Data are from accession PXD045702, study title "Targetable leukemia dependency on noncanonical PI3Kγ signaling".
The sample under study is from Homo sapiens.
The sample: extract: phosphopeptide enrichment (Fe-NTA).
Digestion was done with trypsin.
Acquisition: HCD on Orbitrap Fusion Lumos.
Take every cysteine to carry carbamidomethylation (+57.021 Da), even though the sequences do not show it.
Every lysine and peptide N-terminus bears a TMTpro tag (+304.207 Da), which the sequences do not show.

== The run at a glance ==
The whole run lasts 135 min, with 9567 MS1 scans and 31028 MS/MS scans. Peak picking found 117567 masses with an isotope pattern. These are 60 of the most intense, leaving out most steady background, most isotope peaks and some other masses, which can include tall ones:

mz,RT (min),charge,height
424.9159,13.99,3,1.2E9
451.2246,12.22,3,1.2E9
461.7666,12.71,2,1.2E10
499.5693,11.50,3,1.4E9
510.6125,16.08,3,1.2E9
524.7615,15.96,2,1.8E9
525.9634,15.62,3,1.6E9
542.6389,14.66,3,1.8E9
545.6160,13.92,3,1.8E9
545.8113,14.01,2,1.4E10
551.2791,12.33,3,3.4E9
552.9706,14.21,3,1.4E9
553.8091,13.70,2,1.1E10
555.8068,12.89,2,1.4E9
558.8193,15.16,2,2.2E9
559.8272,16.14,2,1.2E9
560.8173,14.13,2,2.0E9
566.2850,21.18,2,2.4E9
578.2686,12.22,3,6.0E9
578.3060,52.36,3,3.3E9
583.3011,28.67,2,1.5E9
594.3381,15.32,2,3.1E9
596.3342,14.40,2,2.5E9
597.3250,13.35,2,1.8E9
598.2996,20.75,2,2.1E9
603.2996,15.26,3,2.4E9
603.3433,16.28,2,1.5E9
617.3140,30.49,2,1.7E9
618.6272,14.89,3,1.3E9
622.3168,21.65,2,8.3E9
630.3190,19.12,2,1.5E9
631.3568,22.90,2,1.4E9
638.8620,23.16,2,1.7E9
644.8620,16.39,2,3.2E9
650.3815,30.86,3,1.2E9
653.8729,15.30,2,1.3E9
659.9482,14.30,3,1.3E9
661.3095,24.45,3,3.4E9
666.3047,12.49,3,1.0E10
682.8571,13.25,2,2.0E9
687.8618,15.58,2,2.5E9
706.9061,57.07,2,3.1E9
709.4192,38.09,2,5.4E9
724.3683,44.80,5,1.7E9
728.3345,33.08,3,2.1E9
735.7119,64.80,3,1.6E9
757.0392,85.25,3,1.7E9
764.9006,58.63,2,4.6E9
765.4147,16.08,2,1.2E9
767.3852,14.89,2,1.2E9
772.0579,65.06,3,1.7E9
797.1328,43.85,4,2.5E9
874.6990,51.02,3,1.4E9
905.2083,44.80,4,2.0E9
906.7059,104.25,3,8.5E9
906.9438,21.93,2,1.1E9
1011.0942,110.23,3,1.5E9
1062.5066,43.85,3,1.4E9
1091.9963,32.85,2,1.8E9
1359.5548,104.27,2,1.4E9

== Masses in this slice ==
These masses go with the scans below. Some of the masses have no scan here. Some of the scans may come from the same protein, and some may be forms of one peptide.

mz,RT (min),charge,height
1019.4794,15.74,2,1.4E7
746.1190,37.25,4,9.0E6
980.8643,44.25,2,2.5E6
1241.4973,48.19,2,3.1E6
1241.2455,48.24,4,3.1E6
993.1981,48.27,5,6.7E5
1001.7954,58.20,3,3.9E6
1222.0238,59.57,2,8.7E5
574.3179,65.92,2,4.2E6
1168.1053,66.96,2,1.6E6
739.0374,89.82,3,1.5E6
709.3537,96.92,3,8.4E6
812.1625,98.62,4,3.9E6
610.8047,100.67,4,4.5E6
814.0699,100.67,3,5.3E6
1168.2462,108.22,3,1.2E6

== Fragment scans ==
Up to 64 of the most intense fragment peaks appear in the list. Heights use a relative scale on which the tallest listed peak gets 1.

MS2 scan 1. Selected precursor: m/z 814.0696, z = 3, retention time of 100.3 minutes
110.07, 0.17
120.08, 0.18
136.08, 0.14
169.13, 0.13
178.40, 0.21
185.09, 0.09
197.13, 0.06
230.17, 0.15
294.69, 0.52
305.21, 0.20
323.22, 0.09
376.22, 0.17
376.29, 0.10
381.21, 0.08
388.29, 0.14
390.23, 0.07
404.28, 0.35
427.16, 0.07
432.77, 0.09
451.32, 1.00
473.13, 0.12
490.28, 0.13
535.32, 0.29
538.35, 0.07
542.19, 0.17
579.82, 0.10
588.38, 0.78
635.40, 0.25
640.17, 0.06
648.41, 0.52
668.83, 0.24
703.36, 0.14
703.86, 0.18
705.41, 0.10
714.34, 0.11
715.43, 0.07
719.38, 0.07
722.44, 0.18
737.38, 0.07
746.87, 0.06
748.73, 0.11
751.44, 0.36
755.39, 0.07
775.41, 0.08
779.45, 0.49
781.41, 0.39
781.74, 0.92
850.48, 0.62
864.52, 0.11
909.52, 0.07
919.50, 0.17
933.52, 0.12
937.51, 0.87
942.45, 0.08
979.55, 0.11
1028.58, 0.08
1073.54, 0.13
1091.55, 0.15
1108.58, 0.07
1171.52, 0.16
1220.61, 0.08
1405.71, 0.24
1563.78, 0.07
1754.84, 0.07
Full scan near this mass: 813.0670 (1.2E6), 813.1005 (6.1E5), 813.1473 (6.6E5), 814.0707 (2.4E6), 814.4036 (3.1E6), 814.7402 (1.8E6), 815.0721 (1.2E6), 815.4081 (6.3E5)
Matches: {"VMLMASPS[+79.9663]MEDLYHK": 0.99}
From: Cell division cycle and apoptosis regulator protein 1 (CCAR1, Q8IX12)
Identified fragments:
451.32  y1
781.74  parent-98^3+ isotope
937.51  b6
588.38  y2
850.48  b5
294.69  y2^2+
648.41  b3
779.45  b4
781.41  parent-98^3+
751.44  y3
404.28  b1
535.32  b2
1405.71  y9-98
305.21  tag ion
703.86  y9-98^2+ isotope
110.07  immonium H
376.22  y3^2+
919.50  b6-18
703.36  y9-98^2+
136.08  immonium Y
490.28  y5^2+
864.52  y4
979.55  y5
376.29  a1
432.77  y4^2+
185.09  int. SP
1108.58  y6
1563.78  y11-98
909.52  a6
1754.84  b13-98
746.87  y10-98^2+
640.17  int. PS[+79.9663]MED

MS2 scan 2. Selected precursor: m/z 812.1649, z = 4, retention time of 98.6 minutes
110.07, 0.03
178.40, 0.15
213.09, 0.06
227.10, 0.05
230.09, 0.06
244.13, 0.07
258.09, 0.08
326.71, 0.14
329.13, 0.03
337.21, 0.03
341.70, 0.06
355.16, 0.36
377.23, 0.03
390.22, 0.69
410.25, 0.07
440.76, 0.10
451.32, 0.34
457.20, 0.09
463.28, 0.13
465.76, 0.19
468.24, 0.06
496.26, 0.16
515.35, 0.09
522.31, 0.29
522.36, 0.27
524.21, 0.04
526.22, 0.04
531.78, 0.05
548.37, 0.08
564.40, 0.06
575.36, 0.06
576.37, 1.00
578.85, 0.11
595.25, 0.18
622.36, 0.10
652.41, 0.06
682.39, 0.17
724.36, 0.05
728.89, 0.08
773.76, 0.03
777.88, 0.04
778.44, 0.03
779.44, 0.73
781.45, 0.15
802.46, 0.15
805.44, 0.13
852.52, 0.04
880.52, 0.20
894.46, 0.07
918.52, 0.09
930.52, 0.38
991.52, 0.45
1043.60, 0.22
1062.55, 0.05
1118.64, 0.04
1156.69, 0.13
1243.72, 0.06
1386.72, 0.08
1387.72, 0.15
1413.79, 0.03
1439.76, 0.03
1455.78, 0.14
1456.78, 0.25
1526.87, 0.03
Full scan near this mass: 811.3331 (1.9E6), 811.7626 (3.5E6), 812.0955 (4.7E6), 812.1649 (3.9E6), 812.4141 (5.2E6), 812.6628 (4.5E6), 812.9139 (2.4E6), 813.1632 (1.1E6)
Matches: {"SAIPEQIISSTLSS[+79.9663]PSSNAPDPCAK": 0.50, "SAIPEQIISS[+79.9663]TLSSPSSNAPDPCAK": 0.20, "SAIPEQIISST[+79.9663]LSSPSSNAPDPCAK": 0.10, "SAIPEQIISSTLS[+79.9663]SPSSNAPDPCAK": 0.10}
These differ only in where the modification sits.
From: Nuclear envelope pore membrane protein POM 121C (POM121C, A8CG34) (or a close relative)
Identified fragments for the first candidate:
576.37  b3
779.44  y4
390.22  y4^2+
991.52  y6
930.52  b6
355.16  int. PEQ
451.32  y1
522.36  y2
1043.60  b7
682.39  y3
496.26  y6^2+
802.46  b5
463.28  b2
1156.69  b8
457.20  int. PSSNA
548.37  a3
258.09  int. PC
894.46  y5
468.24  int. IPEQ
1243.72  b9
341.70  y3^2+
230.09  int. PC-28
213.09  int. PD
227.10  int. PE
1062.55  y7
531.78  y7^2+
724.36  y11^2+
1526.87  b12-18
329.13  int. PCA
1413.79  b11-18

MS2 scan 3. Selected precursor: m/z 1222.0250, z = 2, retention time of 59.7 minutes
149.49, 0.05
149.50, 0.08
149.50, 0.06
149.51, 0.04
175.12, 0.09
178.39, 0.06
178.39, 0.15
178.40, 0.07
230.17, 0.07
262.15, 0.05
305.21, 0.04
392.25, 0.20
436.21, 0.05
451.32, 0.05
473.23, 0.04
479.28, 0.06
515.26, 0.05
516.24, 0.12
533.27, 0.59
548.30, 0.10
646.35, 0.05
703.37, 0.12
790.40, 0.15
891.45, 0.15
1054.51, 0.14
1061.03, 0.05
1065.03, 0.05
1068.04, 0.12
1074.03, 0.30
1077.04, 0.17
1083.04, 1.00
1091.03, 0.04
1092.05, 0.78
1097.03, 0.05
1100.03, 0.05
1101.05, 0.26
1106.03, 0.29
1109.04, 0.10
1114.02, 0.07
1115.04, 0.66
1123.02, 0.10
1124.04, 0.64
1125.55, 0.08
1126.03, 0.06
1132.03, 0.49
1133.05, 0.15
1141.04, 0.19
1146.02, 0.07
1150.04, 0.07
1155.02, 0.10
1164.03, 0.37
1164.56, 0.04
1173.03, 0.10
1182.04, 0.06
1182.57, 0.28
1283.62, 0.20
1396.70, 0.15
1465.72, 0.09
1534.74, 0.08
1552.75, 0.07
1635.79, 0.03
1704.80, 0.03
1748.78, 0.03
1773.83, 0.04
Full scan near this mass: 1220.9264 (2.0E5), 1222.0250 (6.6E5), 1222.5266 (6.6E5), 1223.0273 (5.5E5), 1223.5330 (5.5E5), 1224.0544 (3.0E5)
Matches: {"SSS[+79.9663]M[+15.9949]SS[+79.9663]LTGAYTSGIPSSSR": 0.80, "SSS[+79.9663]M[+15.9949]S[+79.9663]SLTGAYTSGIPSSSR": 0.15}
These differ only in where the modification sits.
From: Nuclear envelope pore membrane protein POM 121C (POM121C, A8CG34)
Identified fragments for the first candidate:
533.27  y5
1182.57  y12
1283.62  y13
392.25  b1
1396.70  y14
790.40  y8
891.45  y9
1054.51  y10
703.37  y7
516.24  y5-17
548.30  b3-98
1173.03  parent-98^2+
1465.72  y15-98
175.12  y1
1125.55  y11
1552.75  y16-98
479.28  b2
262.15  y2
646.35  y6
436.21  y4
515.26  y5-18
305.21  tag ion
1164.56  y12-18

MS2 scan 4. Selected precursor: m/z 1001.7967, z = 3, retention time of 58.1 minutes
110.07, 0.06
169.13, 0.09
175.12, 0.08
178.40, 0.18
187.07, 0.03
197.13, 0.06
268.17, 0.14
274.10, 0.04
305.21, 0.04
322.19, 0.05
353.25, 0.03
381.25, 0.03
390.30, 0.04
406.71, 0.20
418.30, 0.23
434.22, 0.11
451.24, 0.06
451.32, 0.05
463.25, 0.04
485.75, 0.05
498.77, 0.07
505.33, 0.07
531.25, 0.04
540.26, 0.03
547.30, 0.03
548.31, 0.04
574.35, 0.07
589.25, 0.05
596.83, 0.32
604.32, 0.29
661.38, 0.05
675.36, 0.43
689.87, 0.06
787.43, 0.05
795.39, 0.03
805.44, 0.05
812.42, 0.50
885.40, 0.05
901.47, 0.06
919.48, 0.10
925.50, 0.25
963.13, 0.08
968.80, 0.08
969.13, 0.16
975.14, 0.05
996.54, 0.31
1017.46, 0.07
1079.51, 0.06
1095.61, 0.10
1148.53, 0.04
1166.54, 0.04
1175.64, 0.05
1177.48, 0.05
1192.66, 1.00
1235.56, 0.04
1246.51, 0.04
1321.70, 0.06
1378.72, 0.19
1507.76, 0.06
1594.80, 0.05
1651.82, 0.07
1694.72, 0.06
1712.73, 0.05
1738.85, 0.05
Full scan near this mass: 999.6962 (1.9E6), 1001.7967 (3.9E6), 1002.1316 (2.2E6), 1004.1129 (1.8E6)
Matches: {"LSS[+79.9663]SGSNCSSGSEGEPVALHAGICVR selected as M+1": 0.90}
From: Ubiquitin carboxyl-terminal hydrolase 24 (USP24, Q9UPU5)
Identified fragments:
1192.66  y11
812.42  y7
675.36  y6
596.83  y11^2+
996.54  y9
604.32  y5
925.50  y8
418.30  b1
406.71  y7^2+
1378.72  y13
969.13  parent-98^3+ isotope
268.17  int. PVA
434.22  y3
919.48  b7-98
1095.61  y10
169.13  int. PV-28
175.12  y1
968.80  parent-98^3+
498.77  y9^2+
1017.46  b7
505.33  b2
574.35  b3-98
1651.82  y16
197.13  int. PV
1507.76  y14
1079.51  b8-98
1321.70  y12
689.87  y13^2+
110.07  immonium H
1738.85  y17
1712.73  b15-98
1175.64  y11-17
805.44  b6-98
1177.48  b8
1594.80  y15
661.38  b4-98
885.40  b6-18
322.19  int. ALH
1166.54  b9-98
274.10  int. GSE
1246.51  b9-18
305.21  tag ion
548.31  y10^2+
463.25  y8^2+
390.30  a1
547.30  y4
381.25  int. PVAL
187.07  int. EG
795.39  y7-17

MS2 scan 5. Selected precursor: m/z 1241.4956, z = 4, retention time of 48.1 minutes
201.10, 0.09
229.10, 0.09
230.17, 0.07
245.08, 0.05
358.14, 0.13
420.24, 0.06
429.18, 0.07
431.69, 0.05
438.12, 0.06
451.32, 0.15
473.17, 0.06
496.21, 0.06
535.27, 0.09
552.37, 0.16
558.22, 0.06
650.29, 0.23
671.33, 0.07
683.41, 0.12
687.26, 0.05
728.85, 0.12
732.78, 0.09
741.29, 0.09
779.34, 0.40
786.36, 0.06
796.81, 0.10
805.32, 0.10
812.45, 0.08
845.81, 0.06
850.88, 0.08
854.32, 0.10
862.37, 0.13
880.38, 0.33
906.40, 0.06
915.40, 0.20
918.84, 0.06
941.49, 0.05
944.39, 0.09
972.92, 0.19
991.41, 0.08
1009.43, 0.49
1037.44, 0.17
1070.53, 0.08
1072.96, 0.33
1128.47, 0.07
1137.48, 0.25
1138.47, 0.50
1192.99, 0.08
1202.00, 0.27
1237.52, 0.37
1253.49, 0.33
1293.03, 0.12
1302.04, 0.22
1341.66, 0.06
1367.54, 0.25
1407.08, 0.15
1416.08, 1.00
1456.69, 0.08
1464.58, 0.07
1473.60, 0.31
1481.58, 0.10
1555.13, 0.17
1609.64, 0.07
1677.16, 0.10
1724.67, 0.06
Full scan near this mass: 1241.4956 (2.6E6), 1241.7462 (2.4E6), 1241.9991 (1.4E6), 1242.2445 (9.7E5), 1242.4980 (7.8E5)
Matches: {"DDDETEEDNNQDEYDPMEAEEAEDEEDDRDEEEMTK selected as M+1": 0.99}
From: Cell division cycle and apoptosis regulator protein 1 (CCAR1, Q8IX12)
Identified fragments:
1416.08  y21^2+
1138.47  b7
1009.43  b6
779.34  b4
1237.52  y18^2+
1253.49  b8
1072.96  y15^2+
880.38  b5
1473.60  y22^2+
1202.00  y17^2+
1367.54  b9
1137.48  y16^2+
650.29  b3
1302.04  y19^2+
915.40  y12^2+
972.92  y13^2+
1037.44  y14^2+
1555.13  y23^2+
552.37  y2
451.32  y1
1407.08  y21-18^2+
358.14  int. PME
862.37  b5-18
728.85  y9^2+
1293.03  y19-18^2+
683.41  y3
1481.58  b10
1677.16  y25^2+
229.10  int. PM
944.39  y21^3+
535.27  b2
201.10  int. PM-28
850.88  y11^2+
812.45  y4
1456.69  y9
1070.53  y6
991.41  b6-18
1192.99  y17-18^2+
671.33  y8^2+
1128.47  y16-18^2+
429.18  int. PMEA
1609.64  b11
420.24  b1
1341.66  y8
558.22  int. PMEAE
906.40  y12-18^2+
786.36  y10^2+
1724.67  b12
473.17  int. DPME
941.49  y5
245.08  int. DE
687.26  int. PMEAEE

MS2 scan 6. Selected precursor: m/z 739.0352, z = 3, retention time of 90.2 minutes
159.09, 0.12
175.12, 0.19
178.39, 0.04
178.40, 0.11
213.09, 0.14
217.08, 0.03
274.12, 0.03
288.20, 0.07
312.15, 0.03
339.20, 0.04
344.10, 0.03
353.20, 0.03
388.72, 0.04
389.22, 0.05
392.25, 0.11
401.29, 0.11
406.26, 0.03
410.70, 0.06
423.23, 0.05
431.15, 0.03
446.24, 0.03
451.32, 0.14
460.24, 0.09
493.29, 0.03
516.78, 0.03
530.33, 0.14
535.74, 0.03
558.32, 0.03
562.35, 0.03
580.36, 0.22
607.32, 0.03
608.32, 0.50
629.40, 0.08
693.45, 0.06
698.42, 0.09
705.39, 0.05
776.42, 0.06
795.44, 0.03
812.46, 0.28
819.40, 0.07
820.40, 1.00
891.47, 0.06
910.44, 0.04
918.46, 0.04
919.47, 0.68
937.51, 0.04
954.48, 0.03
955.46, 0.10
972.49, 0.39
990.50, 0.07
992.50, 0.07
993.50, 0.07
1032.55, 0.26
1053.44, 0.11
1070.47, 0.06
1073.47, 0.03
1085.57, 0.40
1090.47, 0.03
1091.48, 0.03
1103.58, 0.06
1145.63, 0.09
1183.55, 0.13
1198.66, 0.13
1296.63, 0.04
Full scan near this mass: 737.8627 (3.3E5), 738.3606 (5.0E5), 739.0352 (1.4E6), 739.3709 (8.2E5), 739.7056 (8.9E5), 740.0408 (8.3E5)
Matches: {"TSDPDVILCNS[+79.9663]VELIR": 0.99}
From: Probable RNA polymerase II nuclear localization protein SLC7A6OS (SLC7A6OS, Q96CW6)
Identified fragments:
820.40  b5
919.47  b6
608.32  b3
1085.57  y9-98
972.49  y8-98
812.46  y7-98
1032.55  b7
175.12  y1
213.09  int. DP
530.33  y4
1183.55  y9
1198.66  y10-98
401.29  y3
1053.44  y8-17
698.42  y6-98
1145.63  b8
629.40  y5
288.20  y2
1070.47  y8
891.47  a6
910.44  y7
1296.63  y10
274.12  int. LC
535.74  y8^2+
406.26  b1
493.29  b2
312.15  int. PDV

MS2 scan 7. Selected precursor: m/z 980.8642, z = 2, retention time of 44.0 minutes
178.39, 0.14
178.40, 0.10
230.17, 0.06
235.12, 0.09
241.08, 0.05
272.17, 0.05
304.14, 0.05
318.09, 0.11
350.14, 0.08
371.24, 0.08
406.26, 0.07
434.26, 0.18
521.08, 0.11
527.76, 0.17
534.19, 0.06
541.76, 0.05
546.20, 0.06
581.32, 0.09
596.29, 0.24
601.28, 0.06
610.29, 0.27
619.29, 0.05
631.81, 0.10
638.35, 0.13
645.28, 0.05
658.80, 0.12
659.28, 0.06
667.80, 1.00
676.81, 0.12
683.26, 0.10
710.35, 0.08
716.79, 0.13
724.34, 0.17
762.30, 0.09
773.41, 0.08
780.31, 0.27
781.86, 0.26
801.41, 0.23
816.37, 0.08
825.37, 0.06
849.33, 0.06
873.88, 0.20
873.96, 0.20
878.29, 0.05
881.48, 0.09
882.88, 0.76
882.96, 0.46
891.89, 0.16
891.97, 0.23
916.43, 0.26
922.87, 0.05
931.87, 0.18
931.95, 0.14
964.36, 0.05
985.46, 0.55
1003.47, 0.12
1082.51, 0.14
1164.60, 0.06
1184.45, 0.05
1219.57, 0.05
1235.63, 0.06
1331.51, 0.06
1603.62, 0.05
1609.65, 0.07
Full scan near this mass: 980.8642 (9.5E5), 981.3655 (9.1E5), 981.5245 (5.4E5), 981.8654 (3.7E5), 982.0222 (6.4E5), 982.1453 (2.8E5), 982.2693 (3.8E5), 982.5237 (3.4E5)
Matches: {"EFGYDS[+79.9663]PHDLDS[+79.9663]D": 0.99}
From: Probable RNA polymerase II nuclear localization protein SLC7A6OS (SLC7A6OS, Q96CW6)
Identified fragments:
667.80  b9-98^2+
985.46  b6-98
610.29  b8-98^2+
780.31  y7-98
781.86  b11-98^2+
916.43  b5
801.41  b4
434.26  b1
931.87  parent-98^2+
724.34  b10-98^2+
1082.51  b7-98
716.79  b9^2+
638.35  b3
318.09  y3-98
683.26  y6-98
235.12  int. PH
581.32  b2
350.14  int. PHD
773.41  a4
406.26  a1
546.20  y5-98
659.28  b8^2+
1219.57  b8-98
878.29  y7

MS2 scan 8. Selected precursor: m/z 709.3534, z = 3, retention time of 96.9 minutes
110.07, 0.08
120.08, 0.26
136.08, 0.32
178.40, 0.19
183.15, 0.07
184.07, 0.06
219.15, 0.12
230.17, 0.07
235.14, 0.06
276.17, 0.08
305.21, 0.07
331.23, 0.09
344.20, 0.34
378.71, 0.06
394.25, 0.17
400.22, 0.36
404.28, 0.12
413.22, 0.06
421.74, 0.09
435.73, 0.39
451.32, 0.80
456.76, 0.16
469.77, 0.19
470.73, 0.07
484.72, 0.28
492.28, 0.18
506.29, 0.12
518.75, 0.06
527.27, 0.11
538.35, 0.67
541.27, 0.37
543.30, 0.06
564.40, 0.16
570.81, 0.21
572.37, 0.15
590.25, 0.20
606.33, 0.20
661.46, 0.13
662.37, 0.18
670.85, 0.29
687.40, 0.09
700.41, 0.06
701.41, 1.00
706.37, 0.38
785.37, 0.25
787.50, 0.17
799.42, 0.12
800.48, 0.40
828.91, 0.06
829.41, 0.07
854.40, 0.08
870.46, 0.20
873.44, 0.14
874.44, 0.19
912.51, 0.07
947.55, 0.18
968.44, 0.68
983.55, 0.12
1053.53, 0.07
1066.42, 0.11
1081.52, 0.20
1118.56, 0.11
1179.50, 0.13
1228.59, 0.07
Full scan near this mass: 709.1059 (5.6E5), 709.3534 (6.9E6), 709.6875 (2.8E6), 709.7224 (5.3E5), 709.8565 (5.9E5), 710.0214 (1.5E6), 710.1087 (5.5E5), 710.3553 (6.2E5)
Matches: {"VS[+79.9663]VDS[+79.9663]NLFVYSK": 0.99}
From: DmX-like protein 2 (DMXL2, Q8TDJ6)
Identified fragments:
701.41  y3
451.32  y1
968.44  b6-98
538.35  y2
800.48  y4
136.08  immonium Y
120.08  immonium F
785.37  b4
1081.52  b7-98
947.55  y5
572.37  b3-98
1179.50  b7
404.28  b1
1066.42  b6
687.40  b4-98
854.40  b5-98
305.21  tag ion
1228.59  b8-98

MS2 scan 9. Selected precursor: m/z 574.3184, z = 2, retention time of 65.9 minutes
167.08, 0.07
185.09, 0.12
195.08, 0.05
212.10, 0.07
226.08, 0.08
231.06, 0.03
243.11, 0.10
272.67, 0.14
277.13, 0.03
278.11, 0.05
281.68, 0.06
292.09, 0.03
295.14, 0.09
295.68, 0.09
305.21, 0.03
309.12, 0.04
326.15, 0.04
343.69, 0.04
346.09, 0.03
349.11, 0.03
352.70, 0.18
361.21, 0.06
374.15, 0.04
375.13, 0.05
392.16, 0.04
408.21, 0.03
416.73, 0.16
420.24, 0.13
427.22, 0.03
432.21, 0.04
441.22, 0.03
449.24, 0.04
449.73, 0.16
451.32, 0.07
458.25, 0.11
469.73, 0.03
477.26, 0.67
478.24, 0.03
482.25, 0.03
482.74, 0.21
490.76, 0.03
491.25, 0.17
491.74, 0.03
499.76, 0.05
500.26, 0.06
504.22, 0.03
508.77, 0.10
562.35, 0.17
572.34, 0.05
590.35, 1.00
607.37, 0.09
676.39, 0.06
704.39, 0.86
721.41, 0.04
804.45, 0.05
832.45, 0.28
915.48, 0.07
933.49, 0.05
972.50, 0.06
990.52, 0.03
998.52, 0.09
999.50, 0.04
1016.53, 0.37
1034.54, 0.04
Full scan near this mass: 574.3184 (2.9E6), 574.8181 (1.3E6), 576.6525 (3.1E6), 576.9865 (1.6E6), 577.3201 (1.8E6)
Matches: no reliable match

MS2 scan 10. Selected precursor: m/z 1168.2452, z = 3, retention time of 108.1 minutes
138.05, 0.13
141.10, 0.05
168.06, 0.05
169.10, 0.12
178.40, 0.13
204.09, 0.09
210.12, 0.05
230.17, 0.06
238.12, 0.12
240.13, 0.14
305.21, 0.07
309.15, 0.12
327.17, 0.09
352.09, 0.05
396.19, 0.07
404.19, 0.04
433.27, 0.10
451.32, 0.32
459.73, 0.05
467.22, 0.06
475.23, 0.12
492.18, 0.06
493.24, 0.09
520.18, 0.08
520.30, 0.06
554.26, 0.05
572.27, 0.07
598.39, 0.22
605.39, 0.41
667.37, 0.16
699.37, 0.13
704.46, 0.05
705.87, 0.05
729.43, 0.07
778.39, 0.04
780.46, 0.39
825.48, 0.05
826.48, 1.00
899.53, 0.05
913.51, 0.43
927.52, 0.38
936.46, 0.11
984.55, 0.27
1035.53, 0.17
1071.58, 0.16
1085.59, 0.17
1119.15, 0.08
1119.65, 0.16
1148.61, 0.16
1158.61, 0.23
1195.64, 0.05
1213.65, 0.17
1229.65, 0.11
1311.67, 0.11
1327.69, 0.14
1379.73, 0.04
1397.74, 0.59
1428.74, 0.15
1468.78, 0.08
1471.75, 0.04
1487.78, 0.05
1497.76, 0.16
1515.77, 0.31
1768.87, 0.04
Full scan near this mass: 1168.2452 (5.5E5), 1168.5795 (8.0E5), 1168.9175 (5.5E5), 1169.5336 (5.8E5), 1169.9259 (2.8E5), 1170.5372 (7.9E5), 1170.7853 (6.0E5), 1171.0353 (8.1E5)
Matches: {"QSFLFGTQNTSPSS[+79.9663]PAAPAASSASPMFK": 0.75, "QSFLFGTQNTSPS[+79.9663]SPAAPAASSASPMFK": 0.15}
These differ only in where the modification sits.
From: Nuclear envelope pore membrane protein POM 121C (POM121C, A8CG34) (or a close relative)
Identified fragments for the first candidate:
826.48  y4
1397.74  y11
913.51  y5
780.46  b4
927.52  b5
451.32  y1
1515.77  b11
984.55  b6
1158.61  y8
598.39  y2
1213.65  b8
1085.59  b7
1071.58  y7
667.37  b3
1497.76  b11-18
1428.74  b10
240.13  int. PAA
1327.69  b9
699.37  y11^2+
169.10  int. PA
1229.65  y9
433.27  b1
327.17  int. PAAS
520.18  int. PSS[+79.9663]PA
1468.78  y12
729.43  y3
305.21  tag ion
520.30  b2
1487.78  a11
899.53  a5
1195.64  b8-18
352.09  int. PSS[+79.9663]
141.10  int. PA-28
1768.87  b14-98
1379.73  y11-18

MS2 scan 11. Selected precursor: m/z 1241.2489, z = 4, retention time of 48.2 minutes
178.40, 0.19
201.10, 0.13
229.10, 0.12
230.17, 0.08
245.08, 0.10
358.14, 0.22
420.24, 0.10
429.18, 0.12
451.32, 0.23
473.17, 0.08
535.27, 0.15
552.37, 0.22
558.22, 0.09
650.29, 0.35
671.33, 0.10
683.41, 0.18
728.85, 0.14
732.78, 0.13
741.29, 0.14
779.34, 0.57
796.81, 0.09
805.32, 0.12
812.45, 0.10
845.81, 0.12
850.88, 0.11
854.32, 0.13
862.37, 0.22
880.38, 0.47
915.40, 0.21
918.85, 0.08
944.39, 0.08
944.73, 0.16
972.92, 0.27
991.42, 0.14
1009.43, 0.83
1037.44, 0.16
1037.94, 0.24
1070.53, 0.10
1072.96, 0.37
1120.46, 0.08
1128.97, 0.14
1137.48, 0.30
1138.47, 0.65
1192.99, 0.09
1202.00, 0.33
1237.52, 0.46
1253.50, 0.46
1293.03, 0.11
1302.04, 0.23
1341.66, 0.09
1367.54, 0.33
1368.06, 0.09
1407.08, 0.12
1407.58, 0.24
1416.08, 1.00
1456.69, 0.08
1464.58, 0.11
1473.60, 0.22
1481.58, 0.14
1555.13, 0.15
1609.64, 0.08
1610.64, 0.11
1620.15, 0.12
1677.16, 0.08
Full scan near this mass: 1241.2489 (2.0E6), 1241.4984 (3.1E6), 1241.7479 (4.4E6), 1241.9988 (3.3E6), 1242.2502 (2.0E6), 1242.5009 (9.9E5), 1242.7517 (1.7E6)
Matches: {"DDDETEEDNNQDEYDPMEAEEAEDEEDDRDEEEMTK": 0.99}
From: Cell division cycle and apoptosis regulator protein 1 (CCAR1, Q8IX12)
Identified fragments:
1416.08  y21^2+
1009.43  b6
1138.47  b7
779.34  b4
880.38  b5
1237.52  y18^2+
1253.50  b8
1072.96  y15^2+
650.29  b3
1202.00  y17^2+
1367.54  b9
1137.48  y16^2+
972.92  y13^2+
1407.58  y21-17^2+
1037.94  y14^2+ isotope
451.32  y1
1302.04  y19^2+
862.37  b5-18
552.37  y2
1473.60  y22^2+
358.14  int. PME
915.40  y12^2+
683.41  y3
944.73  y21^3+ isotope
1037.44  y14^2+
535.27  b2
1555.13  y23^2+
991.42  b6-18
1481.58  b10
1128.97  y16-17^2+
728.85  y9^2+
201.10  int. PM-28
1407.08  y21-18^2+
429.18  int. PMEA
229.10  int. PM
1610.64  y24-18^2+
1293.03  y19-18^2+
850.88  y11^2+
812.45  y4
420.24  b1
671.33  y8^2+
1070.53  y6
245.08  int. DE
1341.66  y8
558.22  int. PMEAE
1192.99  y17-18^2+
1609.64  b11
1456.69  y9
1677.16  y25^2+
1120.46  b7-18
944.39  y21^3+
473.17  int. DPME

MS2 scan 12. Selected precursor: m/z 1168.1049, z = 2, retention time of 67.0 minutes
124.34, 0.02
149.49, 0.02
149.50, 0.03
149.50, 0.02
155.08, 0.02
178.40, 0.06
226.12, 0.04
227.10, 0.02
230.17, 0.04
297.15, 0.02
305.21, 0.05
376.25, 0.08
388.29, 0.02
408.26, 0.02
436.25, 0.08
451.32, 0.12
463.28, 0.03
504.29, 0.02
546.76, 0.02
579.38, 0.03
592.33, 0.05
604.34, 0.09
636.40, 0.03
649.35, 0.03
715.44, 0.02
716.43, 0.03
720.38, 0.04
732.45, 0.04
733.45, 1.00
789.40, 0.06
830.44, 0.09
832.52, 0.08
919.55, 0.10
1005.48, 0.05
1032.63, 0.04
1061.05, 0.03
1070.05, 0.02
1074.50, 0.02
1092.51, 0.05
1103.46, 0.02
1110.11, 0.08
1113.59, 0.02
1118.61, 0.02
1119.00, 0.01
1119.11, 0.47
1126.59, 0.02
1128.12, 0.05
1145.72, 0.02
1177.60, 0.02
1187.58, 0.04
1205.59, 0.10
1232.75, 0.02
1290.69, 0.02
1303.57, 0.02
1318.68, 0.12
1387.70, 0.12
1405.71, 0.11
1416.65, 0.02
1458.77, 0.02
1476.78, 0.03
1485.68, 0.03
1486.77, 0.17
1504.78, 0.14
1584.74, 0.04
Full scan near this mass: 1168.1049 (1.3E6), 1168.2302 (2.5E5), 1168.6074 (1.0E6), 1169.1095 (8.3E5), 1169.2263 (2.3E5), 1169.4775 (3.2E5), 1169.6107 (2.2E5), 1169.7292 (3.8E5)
Matches: {"ASEGAS[+79.9663]SESLLSVPGQK": 0.80, "ASEGASS[+79.9663]ESLLSVPGQK": 0.15}
These differ only in where the modification sits.
From: DmX-like protein 2 (DMXL2, Q8TDJ6)
Identified fragments for the first candidate:
733.45  y4
1119.11  parent-98^2+
1504.78  b13-98
451.32  y1
1318.68  b11-98
1405.71  b12-98
919.55  y6
1205.59  b10-98
832.52  y5
376.25  b1
789.40  b6-98
305.21  tag ion
592.33  b3
1005.48  b8-98
1092.51  b9-98
1032.63  y7
720.38  b5
1584.74  b13-18
579.38  y2
636.40  y3
649.35  b4
1485.68  b12-18
716.43  y4-17
463.28  b2
155.08  int. PG
1416.65  b11
1145.72  y8
1232.75  y9
715.44  y4-18
1103.46  b8
1303.57  b10

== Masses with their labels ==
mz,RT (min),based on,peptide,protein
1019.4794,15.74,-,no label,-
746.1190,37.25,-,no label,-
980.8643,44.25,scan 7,EFGYDS[+79.9663]PHDLDS[+79.9663]D,SLC7A6OS
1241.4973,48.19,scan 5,DDDETEEDNNQDEYDPMEAEEAEDEEDDRDEEEMTK selected as M+1,CCAR1
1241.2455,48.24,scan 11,DDDETEEDNNQDEYDPMEAEEAEDEEDDRDEEEMTK,CCAR1
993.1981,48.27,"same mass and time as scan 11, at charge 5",DDDETEEDNNQDEYDPMEAEEAEDEEDDRDEEEMTK,CCAR1
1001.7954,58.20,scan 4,LSS[+79.9663]SGSNCSSGSEGEPVALHAGICVR selected as M+1,USP24
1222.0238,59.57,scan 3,SSS[+79.9663]M[+15.9949]SS[+79.9663]LTGAYTSGIPSSSR (site uncertain),POM121C
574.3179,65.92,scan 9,no label,-
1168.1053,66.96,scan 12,ASEGAS[+79.9663]SESLLSVPGQK (site uncertain),DMXL2
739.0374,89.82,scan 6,TSDPDVILCNS[+79.9663]VELIR,SLC7A6OS
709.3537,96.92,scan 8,VS[+79.9663]VDS[+79.9663]NLFVYSK,DMXL2
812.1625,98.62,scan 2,SAIPEQIISSTLSS[+79.9663]PSSNAPDPCAK (site uncertain),POM121C (or a close relative)
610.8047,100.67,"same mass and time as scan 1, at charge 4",VMLMASPS[+79.9663]MEDLYHK,CCAR1
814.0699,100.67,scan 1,VMLMASPS[+79.9663]MEDLYHK,CCAR1
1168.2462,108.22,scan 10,QSFLFGTQNTSPSS[+79.9663]PAAPAASSASPMFK (site uncertain),POM121C (or a close relative)

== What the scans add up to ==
- Scans 1, 5 and 11: 2 peptides of Cell division cycle and apoptosis regulator protein 1 (CCAR1, Q8IX12). These scans cover residues 449-463 and 857-892 of its 1150 residues.
- Scans 2, 3 and 10: 3 peptides of Nuclear envelope pore membrane protein POM 121C (POM121C, A8CG34). These scans cover residues 262-286, 368-387 and 679-706 of its 1229 residues. 2 of the peptides could also come from a close relative.
- Scans 6 and 7: 2 peptides of Probable RNA polymerase II nuclear localization protein SLC7A6OS (SLC7A6OS, Q96CW6). These scans cover residues 158-173 and 297-309 of its 309 residues.
- Scans 8 and 12: 2 peptides of DmX-like protein 2 (DMXL2, Q8TDJ6). These scans cover residues 924-940 and 1139-1150 of its 3036 residues.